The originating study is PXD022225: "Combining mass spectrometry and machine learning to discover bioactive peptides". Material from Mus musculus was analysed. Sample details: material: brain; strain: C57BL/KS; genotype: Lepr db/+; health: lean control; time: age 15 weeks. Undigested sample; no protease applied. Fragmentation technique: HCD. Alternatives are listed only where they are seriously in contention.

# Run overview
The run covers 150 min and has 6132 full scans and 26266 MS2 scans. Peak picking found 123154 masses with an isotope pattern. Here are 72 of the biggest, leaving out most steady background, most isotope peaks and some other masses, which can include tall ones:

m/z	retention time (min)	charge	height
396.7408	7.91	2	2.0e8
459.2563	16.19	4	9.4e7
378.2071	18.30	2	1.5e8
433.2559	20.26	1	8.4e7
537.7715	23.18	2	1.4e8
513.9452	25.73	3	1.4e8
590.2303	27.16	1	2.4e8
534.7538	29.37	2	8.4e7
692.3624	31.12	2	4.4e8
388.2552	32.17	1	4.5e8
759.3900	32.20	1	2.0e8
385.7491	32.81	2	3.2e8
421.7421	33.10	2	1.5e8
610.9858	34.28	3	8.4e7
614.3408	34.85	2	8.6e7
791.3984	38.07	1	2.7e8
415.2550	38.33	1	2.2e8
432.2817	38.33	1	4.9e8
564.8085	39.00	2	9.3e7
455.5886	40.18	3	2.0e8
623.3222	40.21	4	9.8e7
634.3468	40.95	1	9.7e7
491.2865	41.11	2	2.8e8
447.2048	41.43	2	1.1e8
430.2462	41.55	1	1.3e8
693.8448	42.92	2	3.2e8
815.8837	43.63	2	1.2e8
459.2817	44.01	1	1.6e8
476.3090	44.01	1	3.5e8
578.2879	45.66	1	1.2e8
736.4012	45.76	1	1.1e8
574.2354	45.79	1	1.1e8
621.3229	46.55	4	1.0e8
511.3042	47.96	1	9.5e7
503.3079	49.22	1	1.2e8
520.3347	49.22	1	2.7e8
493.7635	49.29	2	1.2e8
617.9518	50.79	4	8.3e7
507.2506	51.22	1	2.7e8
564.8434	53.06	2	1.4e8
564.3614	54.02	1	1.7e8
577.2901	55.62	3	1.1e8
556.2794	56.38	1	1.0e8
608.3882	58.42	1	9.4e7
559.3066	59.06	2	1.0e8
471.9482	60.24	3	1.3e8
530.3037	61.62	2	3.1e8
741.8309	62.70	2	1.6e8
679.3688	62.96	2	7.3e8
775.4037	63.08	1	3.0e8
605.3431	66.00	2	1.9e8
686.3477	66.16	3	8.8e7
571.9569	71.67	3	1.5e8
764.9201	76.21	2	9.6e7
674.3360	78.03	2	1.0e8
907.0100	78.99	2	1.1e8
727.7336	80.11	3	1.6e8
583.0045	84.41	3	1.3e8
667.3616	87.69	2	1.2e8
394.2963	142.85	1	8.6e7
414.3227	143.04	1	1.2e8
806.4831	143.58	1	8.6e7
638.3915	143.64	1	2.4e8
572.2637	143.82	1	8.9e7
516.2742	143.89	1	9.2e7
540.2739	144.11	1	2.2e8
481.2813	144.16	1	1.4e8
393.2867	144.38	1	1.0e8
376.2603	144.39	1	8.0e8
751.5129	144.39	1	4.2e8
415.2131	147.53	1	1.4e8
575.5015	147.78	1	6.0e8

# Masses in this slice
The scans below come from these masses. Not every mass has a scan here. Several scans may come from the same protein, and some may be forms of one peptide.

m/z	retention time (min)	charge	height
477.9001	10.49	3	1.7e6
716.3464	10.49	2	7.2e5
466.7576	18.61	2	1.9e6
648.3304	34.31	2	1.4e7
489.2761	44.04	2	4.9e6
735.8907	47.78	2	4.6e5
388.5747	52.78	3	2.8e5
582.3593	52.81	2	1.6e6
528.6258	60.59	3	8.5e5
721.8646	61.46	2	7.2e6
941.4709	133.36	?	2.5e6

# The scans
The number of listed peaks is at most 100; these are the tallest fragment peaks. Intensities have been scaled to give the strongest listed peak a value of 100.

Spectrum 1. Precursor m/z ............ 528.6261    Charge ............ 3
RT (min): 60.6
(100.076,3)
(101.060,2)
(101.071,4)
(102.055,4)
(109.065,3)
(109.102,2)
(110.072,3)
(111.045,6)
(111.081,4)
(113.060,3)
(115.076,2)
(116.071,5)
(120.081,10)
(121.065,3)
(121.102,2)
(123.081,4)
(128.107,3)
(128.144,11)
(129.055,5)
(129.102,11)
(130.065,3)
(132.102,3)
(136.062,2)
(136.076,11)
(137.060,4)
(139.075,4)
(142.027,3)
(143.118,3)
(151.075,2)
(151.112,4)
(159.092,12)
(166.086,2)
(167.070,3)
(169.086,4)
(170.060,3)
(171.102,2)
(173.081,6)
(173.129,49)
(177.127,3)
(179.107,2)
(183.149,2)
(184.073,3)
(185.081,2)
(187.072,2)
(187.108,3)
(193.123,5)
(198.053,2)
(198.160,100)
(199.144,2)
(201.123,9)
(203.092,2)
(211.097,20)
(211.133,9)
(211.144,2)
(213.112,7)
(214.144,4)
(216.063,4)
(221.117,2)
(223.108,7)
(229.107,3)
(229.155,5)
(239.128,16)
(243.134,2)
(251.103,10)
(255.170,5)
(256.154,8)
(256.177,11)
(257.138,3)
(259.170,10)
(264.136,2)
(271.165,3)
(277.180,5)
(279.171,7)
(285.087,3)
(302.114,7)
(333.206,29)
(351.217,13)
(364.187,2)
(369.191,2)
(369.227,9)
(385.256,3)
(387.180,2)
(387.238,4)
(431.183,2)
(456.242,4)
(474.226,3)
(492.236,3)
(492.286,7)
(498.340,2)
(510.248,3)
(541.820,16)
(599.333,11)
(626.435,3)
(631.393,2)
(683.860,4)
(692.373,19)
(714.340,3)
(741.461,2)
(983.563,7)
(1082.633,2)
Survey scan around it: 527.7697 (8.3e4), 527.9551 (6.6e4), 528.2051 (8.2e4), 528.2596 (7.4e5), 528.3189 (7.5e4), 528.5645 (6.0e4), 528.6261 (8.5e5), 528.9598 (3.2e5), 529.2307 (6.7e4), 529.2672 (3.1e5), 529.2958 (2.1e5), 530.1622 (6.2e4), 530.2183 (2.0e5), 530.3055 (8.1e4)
Matched peaks: 132.102 (y1 +L) | 229.155 (y2 +P) | 385.256 (y3 +R) | 498.340 (y4 +I) | 626.435 (y5 +K) | 741.461 (y6 +D) | 983.563 (y9 +GGQ) | 492.286 (y9^2) | 1082.633 (y10 +V) | 541.820 (y10^2) | 599.333 (y11^2 +D) | 692.373 (y12^2 +W) | 201.123 (b2 +TV) | 211.144 (y2-H2O) | 683.860 (y12-NH3^2) | 369.191 (b3-H2O) | 173.129 (a2) | 101.071 (imm. Q) | 159.092 (imm. W)
Best candidate: TVWDVGGQDKIRPL
Match probability: 99%
Alternatives: none close

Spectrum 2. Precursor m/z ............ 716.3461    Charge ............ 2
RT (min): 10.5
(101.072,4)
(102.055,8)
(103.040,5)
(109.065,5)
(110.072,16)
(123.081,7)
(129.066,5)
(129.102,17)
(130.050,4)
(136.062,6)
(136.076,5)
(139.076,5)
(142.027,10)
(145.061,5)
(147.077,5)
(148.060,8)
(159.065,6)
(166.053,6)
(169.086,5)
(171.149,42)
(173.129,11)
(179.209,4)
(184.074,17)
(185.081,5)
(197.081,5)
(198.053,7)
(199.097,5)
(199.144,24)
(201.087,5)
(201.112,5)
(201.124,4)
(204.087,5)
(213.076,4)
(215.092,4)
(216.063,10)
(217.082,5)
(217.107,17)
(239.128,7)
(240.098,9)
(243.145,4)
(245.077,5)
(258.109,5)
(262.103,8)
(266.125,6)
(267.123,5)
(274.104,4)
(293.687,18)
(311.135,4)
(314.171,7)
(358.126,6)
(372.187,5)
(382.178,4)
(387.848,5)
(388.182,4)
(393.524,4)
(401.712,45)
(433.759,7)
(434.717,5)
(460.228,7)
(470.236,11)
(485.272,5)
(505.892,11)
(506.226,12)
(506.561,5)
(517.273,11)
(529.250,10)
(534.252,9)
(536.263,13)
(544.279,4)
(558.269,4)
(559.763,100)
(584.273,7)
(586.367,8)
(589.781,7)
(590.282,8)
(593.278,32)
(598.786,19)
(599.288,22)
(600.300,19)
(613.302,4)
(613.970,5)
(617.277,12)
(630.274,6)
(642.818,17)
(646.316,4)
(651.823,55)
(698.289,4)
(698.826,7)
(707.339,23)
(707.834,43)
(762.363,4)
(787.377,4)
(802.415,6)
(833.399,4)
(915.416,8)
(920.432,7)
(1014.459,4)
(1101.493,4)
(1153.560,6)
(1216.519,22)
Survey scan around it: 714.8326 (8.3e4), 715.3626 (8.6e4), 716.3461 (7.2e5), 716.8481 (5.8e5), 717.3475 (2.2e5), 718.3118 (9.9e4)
Matched peaks: 148.060 (y1 +E) | 262.103 (y2 +N) | 517.273 (y4 +RV) | 646.316 (y5 +E) | 802.415 (y6 +R) | 401.712 (y6^2) | 559.763 (y9^2 +SND) | 617.277 (y10^2 +D) | 199.144 (b2 +VV) | 314.171 (b3 +D) | 630.274 (b6 +SND) | 915.416 (b8 +RE) | 536.263 (b9^2 +R) | 642.818 (b11^2 +VN) | 130.050 (y1-H2O) | 245.077 (y2-NH3) | 1014.459 (y8-NH3) | 1101.493 (y9-NH3) | 1216.519 (y10-NH3) | 1153.560 (b10-NH3) | 171.149 (a2) | 707.339 (precursor-H2O^2) | 707.834 (precursor-NH3^2) | 102.055 (imm. E)
Best candidate: VVDSNDRERVNE
Match probability: 99%
Alternatives: none close

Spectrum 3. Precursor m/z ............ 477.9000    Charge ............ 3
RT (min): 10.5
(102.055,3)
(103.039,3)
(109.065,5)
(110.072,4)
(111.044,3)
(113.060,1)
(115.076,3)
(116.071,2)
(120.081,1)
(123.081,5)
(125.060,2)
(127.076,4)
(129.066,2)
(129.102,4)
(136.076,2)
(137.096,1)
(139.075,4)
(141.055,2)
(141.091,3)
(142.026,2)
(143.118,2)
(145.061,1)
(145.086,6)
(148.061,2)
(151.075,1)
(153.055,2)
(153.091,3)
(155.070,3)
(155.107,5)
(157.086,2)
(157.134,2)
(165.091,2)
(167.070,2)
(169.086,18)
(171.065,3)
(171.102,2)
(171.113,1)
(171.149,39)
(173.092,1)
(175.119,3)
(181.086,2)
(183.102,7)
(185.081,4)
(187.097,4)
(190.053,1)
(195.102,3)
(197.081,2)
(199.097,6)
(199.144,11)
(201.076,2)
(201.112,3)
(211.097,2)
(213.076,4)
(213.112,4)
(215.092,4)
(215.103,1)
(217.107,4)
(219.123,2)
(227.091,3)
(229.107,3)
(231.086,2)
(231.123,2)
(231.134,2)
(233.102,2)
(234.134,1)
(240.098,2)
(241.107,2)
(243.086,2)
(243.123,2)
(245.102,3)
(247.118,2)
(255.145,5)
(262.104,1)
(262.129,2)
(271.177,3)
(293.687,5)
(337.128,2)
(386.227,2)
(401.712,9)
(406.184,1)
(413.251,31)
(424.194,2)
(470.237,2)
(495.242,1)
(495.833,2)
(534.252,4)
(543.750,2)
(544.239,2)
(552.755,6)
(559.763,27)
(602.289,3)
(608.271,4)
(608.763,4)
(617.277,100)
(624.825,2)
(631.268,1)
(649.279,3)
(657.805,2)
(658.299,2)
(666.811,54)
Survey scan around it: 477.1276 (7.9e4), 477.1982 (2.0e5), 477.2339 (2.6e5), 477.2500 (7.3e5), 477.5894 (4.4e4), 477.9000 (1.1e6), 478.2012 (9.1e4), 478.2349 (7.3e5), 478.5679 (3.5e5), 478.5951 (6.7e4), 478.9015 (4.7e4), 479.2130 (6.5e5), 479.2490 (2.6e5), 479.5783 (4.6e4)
The same neutral mass as scan 2, in a different charge state and at about the same time. The peaks in common include that scan's b2, y1, y2, y6^2, y9^2 and y10^2.
Matched peaks: 148.061 (y1 +E) | 262.104 (y2 +N) | 401.712 (y6^2) | 559.763 (y9^2 +SND) | 617.277 (y10^2 +D) | 666.811 (y11^2 +V) | 199.144 (b2 +VV) | 608.271 (y10-H2O^2) | 608.763 (y10-NH3^2) | 657.805 (y11-H2O^2) | 658.299 (y11-NH3^2) | 171.149 (a2) | 215.103 (int VD) | 102.055 (imm. E)
Best candidate: VVDSNDRERVNE
Match probability: 99%
Alternatives: none close

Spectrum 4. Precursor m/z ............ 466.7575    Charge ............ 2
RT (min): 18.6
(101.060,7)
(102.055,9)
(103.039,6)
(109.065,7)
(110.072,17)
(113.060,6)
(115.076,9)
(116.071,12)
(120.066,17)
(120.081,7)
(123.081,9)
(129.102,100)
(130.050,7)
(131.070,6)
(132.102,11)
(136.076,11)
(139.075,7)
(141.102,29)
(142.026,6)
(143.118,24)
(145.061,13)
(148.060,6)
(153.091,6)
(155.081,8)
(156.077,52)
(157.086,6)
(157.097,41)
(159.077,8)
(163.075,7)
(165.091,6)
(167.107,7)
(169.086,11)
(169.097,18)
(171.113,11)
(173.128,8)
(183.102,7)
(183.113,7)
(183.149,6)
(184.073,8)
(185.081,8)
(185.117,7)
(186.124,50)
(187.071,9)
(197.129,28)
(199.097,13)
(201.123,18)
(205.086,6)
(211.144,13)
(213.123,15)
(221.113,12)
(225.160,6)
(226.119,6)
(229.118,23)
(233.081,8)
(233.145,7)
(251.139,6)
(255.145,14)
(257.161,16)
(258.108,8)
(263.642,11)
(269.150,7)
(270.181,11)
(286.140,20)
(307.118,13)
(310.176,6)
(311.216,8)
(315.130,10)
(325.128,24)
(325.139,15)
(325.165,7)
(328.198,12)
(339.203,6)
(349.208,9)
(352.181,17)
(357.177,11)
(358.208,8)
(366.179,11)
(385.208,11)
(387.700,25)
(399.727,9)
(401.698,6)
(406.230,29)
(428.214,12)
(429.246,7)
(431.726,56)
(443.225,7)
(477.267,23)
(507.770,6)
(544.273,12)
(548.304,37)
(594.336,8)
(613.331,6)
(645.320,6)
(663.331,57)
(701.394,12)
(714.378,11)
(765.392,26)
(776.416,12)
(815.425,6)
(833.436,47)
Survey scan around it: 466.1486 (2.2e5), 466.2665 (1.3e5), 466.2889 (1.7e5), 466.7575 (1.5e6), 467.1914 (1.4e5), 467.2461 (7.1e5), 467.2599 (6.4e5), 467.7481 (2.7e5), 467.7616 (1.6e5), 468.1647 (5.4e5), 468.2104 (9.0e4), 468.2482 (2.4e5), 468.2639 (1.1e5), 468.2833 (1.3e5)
Matched peaks: 120.066 (y1 +T) | 221.113 (y2 +T) | 349.208 (y3 +K) | 406.230 (y4 +G) | 477.267 (y5 +A) | 548.304 (y6 +A) | 663.331 (y7 +D) | 776.416 (y8 +L) | 833.436 (y9 +G) | 157.097 (b2 +VG) | 270.181 (b3 +L) | 385.208 (b4 +D) | 102.055 (y1-H2O) | 645.320 (y7-H2O) | 815.425 (y9-H2O) | 129.102 (a2) | 257.161 (int AGK) | 258.108 (int DAA) | 286.140 (int GLD) | 315.130 (int DAAG) | 328.198 (int AAGK) | 357.177 (int GLDA) | 358.208 (int AGKT)
Best candidate: VGLDAAGKTT
Match probability: 99%
Alternatives: none close

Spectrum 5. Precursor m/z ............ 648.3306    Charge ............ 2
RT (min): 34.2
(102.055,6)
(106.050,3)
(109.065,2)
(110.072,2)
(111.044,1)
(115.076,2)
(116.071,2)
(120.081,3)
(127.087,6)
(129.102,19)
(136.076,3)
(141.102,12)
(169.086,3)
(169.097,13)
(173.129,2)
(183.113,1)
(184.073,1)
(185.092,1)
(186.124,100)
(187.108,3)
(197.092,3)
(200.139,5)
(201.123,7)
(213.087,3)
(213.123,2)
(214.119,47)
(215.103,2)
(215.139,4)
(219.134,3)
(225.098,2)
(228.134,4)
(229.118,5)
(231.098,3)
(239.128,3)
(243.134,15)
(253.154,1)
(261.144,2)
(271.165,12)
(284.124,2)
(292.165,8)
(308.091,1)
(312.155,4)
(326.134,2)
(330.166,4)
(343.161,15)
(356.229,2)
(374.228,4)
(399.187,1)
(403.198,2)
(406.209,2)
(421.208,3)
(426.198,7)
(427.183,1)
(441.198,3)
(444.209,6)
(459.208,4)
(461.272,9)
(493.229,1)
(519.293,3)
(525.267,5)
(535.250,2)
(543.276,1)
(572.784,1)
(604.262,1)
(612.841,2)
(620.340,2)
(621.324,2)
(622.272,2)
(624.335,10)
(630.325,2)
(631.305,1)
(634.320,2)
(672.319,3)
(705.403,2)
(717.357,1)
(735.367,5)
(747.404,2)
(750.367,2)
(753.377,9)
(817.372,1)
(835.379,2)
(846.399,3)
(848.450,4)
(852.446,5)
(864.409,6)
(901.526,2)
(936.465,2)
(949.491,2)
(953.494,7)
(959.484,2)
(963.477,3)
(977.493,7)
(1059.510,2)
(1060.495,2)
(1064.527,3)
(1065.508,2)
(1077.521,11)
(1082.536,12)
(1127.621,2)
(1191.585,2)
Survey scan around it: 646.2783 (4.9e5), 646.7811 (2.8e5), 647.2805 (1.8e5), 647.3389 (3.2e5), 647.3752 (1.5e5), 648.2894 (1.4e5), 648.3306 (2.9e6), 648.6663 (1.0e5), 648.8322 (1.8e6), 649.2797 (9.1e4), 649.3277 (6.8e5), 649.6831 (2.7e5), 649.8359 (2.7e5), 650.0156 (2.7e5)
Matched peaks: 106.050 (y1 +S) | 219.134 (y2 +I) | 461.272 (y4 +KN) | 624.335 (y5 +Y) | 753.377 (y6 +E) | 852.446 (y7 +V) | 953.494 (y8 +T) | 1082.536 (y9 +E) | 214.119 (b2 +NV) | 343.161 (b3 +E) | 444.209 (b4 +T) | 543.276 (b5 +V) | 672.319 (b6 +E) | 835.379 (b7 +Y) | 963.477 (b8 +K) | 1077.521 (b9 +N) | 201.123 (y2-H2O) | 735.367 (y6-H2O) | 936.465 (y8-NH3) | 1064.527 (y9-H2O) | 1065.508 (y9-NH3) | 197.092 (b2-NH3) | 326.134 (b3-NH3) | 426.198 (b4-H2O) | 427.183 (b4-NH3) | 525.267 (b5-H2O) | 817.372 (b7-H2O) | 1059.510 (b9-H2O) | 1060.495 (b9-NH3) | 186.124 (a2) | 200.139 (int NI-CO) | 213.087 (int ET-H2O) | 228.134 (int NI) | 229.118 (int VE) | 231.098 (int ET) | 292.165 (int YK) | 312.155 (int VET-H2O) | 330.166 (int VET) | 356.229 (int KNI) | 403.198 (int EYK-H2O) | 406.209 (int YKN) | 421.208 (int EYK) | 459.208 (int ETVE) | 493.229 (int TVEY) | 519.293 (int YKNI) | 535.250 (int EYKN) | 102.055 (imm. E) | 136.076 (imm. Y)
Best candidate: NVETVEYKNIS
Match probability: 99%
Alternatives: none close

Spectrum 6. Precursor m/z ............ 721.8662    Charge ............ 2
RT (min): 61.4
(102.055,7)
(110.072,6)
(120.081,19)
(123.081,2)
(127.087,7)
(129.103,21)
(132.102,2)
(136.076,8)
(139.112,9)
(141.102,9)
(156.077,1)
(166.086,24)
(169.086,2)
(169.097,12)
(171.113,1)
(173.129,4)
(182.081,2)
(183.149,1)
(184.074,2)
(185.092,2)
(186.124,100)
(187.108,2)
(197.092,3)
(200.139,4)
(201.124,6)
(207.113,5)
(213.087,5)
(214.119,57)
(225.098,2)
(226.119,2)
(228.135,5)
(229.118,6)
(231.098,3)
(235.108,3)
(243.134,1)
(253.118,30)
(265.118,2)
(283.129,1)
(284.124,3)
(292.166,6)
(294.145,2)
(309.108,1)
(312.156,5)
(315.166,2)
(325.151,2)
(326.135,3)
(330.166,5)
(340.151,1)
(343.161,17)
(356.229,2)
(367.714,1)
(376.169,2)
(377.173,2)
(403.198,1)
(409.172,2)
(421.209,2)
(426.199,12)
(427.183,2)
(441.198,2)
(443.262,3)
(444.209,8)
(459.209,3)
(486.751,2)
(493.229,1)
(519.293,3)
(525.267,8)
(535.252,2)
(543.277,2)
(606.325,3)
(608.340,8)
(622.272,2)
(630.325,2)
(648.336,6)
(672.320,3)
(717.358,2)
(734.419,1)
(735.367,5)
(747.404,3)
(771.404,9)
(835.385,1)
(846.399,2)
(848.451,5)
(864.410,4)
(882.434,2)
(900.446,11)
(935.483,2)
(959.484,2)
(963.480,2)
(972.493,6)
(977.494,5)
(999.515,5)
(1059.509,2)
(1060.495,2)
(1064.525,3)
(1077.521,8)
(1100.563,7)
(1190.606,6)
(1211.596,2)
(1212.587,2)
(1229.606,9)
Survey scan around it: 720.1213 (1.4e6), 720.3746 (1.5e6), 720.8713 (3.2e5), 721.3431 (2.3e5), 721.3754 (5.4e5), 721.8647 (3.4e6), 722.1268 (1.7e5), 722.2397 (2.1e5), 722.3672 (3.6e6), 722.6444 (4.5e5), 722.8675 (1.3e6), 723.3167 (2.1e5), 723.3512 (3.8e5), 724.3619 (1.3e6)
Against scan 5, this peptide measures about 147.07 Da heavier. Shared peaks include that scan's b2, b3, b4, b5, b6, b7, b8 and b9. Moved by the same mass: scan 5's y1 to 253.118 (y2 here), y4 to 608.340 (y5 here), y5 to 771.404 (y6 here), y6 to 900.446 (y7 here), y7 to 999.515 (y8 here).
Matched peaks: 166.086 (y1 +F) | 253.118 (y2 +S) | 608.340 (y5 +KNI) | 771.404 (y6 +Y) | 900.446 (y7 +E) | 999.515 (y8 +V) | 1100.563 (y9 +T) | 1229.606 (y10 +E) | 214.119 (b2 +NV) | 343.161 (b3 +E) | 444.209 (b4 +T) | 543.277 (b5 +V) | 672.320 (b6 +E) | 835.385 (b7 +Y) | 963.480 (b8 +K) | 1077.521 (b9 +N) | 1190.606 (b10 +I) | 235.108 (y2-H2O) | 882.434 (y7-H2O) | 1211.596 (y10-H2O) | 1212.587 (y10-NH3) | 197.092 (b2-NH3) | 325.151 (b3-H2O) | 326.135 (b3-NH3) | 426.199 (b4-H2O) | 427.183 (b4-NH3) | 525.267 (b5-H2O) | 1059.509 (b9-H2O) | 1060.495 (b9-NH3) | 186.124 (a2) | 315.166 (a3) | 935.483 (a8) | 173.129 (int TV-CO) | 200.139 (int NI-CO) | 201.124 (int TV) | 213.087 (int ET-H2O) | 228.135 (int NI) | 229.118 (int VE) | 231.098 (int ET) | 292.166 (int YK) | 312.156 (int VET-H2O) | 330.166 (int VET) | 356.229 (int KNI) | 403.198 (int EYK-H2O) | 421.209 (int EYK) | 443.262 (int KNIS) | 459.209 (int ETVE) | 493.229 (int TVEY) | 519.293 (int YKNI) | 535.252 (int EYKN) | 102.055 (imm. E) | 120.081 (imm. F) | 136.076 (imm. Y)
Best candidate: NVETVEYKNISF
Match probability: 99%
Alternatives: none close

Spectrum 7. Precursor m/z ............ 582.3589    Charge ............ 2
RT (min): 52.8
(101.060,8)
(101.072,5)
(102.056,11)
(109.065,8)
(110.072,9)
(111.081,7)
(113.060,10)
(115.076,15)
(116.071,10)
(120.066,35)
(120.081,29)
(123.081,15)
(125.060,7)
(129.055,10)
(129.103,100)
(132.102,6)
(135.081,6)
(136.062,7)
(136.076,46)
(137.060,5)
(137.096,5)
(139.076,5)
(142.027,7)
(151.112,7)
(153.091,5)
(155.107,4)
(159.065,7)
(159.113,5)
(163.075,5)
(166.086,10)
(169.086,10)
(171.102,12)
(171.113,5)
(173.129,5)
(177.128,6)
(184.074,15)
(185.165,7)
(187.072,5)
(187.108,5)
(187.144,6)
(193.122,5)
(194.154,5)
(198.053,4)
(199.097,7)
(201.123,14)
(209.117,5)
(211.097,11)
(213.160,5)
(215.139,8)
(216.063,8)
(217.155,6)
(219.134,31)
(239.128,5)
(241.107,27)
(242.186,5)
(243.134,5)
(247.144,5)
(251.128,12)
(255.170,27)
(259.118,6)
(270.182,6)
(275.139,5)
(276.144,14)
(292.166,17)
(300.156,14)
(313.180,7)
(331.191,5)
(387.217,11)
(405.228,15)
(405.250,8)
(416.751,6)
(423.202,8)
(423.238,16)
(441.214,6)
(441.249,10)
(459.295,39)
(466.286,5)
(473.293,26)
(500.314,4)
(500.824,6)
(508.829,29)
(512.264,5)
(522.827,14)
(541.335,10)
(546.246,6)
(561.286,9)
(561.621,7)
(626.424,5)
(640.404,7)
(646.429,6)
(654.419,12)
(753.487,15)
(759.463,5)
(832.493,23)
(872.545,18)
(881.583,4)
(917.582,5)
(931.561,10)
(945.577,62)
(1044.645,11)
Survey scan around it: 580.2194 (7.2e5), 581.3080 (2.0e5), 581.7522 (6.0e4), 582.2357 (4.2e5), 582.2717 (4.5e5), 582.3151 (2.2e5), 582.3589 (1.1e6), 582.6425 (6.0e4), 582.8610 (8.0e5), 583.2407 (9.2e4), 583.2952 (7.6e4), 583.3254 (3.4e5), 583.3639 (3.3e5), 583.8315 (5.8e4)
Matched peaks: 120.066 (y1 +T) | 219.134 (y2 +V) | 759.463 (y7) | 872.545 (y8 +L) | 500.824 (y9^2 +K) | 292.166 (b2 +YK) | 405.250 (b3 +L) | 646.429 (b5 +KL) | 832.493 (b7 +GE) | 416.751 (b7^2) | 945.577 (b8 +I) | 473.293 (b8^2) | 1044.645 (b9 +V) | 522.827 (b9^2) | 102.056 (y1-H2O) | 201.123 (y2-H2O) | 275.139 (b2-NH3) | 917.582 (a8) | 300.156 (int LGE) | 136.076 (imm. Y)
Best candidate: YKLKLGEIVT
Match probability: 99%
Alternatives: none close

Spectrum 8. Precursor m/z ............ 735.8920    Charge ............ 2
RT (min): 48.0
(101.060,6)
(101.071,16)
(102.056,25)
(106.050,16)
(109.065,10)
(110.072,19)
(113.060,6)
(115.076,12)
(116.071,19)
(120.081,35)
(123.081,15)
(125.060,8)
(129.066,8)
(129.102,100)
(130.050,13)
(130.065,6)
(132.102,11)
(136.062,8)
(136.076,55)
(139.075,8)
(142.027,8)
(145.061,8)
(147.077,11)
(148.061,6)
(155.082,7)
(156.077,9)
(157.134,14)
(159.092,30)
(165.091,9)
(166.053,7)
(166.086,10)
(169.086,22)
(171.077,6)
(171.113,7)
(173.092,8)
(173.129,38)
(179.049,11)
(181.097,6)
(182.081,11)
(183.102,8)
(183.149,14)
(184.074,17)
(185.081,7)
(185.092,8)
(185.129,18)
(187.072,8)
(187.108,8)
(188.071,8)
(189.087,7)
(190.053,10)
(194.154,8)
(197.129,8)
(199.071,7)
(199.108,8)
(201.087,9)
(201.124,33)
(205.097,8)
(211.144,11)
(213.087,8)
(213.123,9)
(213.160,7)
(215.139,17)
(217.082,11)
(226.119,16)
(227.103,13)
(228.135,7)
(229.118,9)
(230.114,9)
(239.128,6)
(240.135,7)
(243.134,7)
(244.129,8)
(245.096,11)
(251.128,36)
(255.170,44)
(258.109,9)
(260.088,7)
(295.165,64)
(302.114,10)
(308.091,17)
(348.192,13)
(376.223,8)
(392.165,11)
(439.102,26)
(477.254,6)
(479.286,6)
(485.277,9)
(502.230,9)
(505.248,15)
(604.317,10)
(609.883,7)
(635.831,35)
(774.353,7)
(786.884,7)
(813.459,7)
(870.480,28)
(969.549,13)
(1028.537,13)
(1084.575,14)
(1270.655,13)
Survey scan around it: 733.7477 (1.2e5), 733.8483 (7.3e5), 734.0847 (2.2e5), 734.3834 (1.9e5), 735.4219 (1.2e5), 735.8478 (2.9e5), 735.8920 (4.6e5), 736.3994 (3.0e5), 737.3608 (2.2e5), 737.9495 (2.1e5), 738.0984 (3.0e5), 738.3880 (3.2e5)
Relative to scan 1, the neutral mass is about 113.09 Da lighter. Recurring here: scan 1's b2. Shifted by that mass, divided by the ion's charge: scan 1's y2 to 116.071 (y1 here), y9 to 870.480 (y8 here), y10 to 969.549 (y9 here), y10^2 to 485.277 (y9^2 here), y12^2 to 635.831 (y11^2 here).
Matched peaks: 116.071 (y1 +P) | 813.459 (y7) | 870.480 (y8 +G) | 969.549 (y9 +V) | 485.277 (y9^2) | 1084.575 (y10 +D) | 1270.655 (y11 +W) | 635.831 (y11^2) | 201.124 (b2 +TV) | 502.230 (b4 +WD) | 173.129 (a2) | 101.071 (imm. Q) | 159.092 (imm. W)
Best candidate: TVWDVGGQDKIRP
Match probability: 99%
Alternatives: none close

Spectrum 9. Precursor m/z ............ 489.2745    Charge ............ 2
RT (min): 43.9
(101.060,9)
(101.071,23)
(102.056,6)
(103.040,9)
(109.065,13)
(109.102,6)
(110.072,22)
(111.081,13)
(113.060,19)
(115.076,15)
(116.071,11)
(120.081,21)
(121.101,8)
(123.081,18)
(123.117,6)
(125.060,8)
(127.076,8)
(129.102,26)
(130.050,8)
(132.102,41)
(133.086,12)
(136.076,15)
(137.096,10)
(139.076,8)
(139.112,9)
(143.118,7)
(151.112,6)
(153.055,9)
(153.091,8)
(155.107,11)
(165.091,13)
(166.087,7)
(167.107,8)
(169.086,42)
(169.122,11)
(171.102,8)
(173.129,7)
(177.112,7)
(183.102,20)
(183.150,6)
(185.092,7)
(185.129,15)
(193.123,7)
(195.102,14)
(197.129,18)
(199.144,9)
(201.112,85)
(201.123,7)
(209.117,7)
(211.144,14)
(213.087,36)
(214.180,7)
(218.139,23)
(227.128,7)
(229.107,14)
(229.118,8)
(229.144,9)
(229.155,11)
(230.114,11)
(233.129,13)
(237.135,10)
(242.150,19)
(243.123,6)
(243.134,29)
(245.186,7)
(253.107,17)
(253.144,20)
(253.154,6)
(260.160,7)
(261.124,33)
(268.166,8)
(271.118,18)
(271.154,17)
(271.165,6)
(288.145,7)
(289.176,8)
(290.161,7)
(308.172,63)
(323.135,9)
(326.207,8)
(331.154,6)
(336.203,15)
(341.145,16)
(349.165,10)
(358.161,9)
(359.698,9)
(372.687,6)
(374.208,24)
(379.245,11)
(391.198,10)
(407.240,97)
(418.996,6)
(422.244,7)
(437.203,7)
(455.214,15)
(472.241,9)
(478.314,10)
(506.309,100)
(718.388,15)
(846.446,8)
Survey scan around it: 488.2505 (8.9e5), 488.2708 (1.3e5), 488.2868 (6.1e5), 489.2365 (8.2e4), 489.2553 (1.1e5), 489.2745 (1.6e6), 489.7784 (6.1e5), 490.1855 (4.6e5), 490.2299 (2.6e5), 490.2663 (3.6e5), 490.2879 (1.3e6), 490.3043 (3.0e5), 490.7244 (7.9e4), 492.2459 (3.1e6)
Matched peaks: none
Best candidate: unassigned

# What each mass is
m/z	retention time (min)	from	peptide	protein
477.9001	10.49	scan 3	VVDSNDRERVNE	Arf1 (or a close relative)
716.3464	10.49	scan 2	VVDSNDRERVNE	Arf1 (or a close relative)
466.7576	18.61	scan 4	VGLDAAGKTT	Arf1 (or a close relative)
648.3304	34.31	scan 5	NVETVEYKNIS	Arf1 (or a close relative)
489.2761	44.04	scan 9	unlabelled	-
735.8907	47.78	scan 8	TVWDVGGQDKIRP	Arf1 (or a close relative)
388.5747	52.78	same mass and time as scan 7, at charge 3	YKLKLGEIVT	Arf1 (or a close relative)
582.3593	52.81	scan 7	YKLKLGEIVT	Arf1 (or a close relative)
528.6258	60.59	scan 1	TVWDVGGQDKIRPL	Arf1 (or a close relative)
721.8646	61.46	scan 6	NVETVEYKNISF	Arf1 (or a close relative)
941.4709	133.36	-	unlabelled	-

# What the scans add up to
- Scans 1, 2, 3, 4, 5, 6, 7 and 8: 7 peptides of ADP-ribosylation factor 1 (Arf1, P84078). These scans cover residues 23-32, 35-44, 52-77 and 91-102 of its 181 residues. Each could also come from a close relative.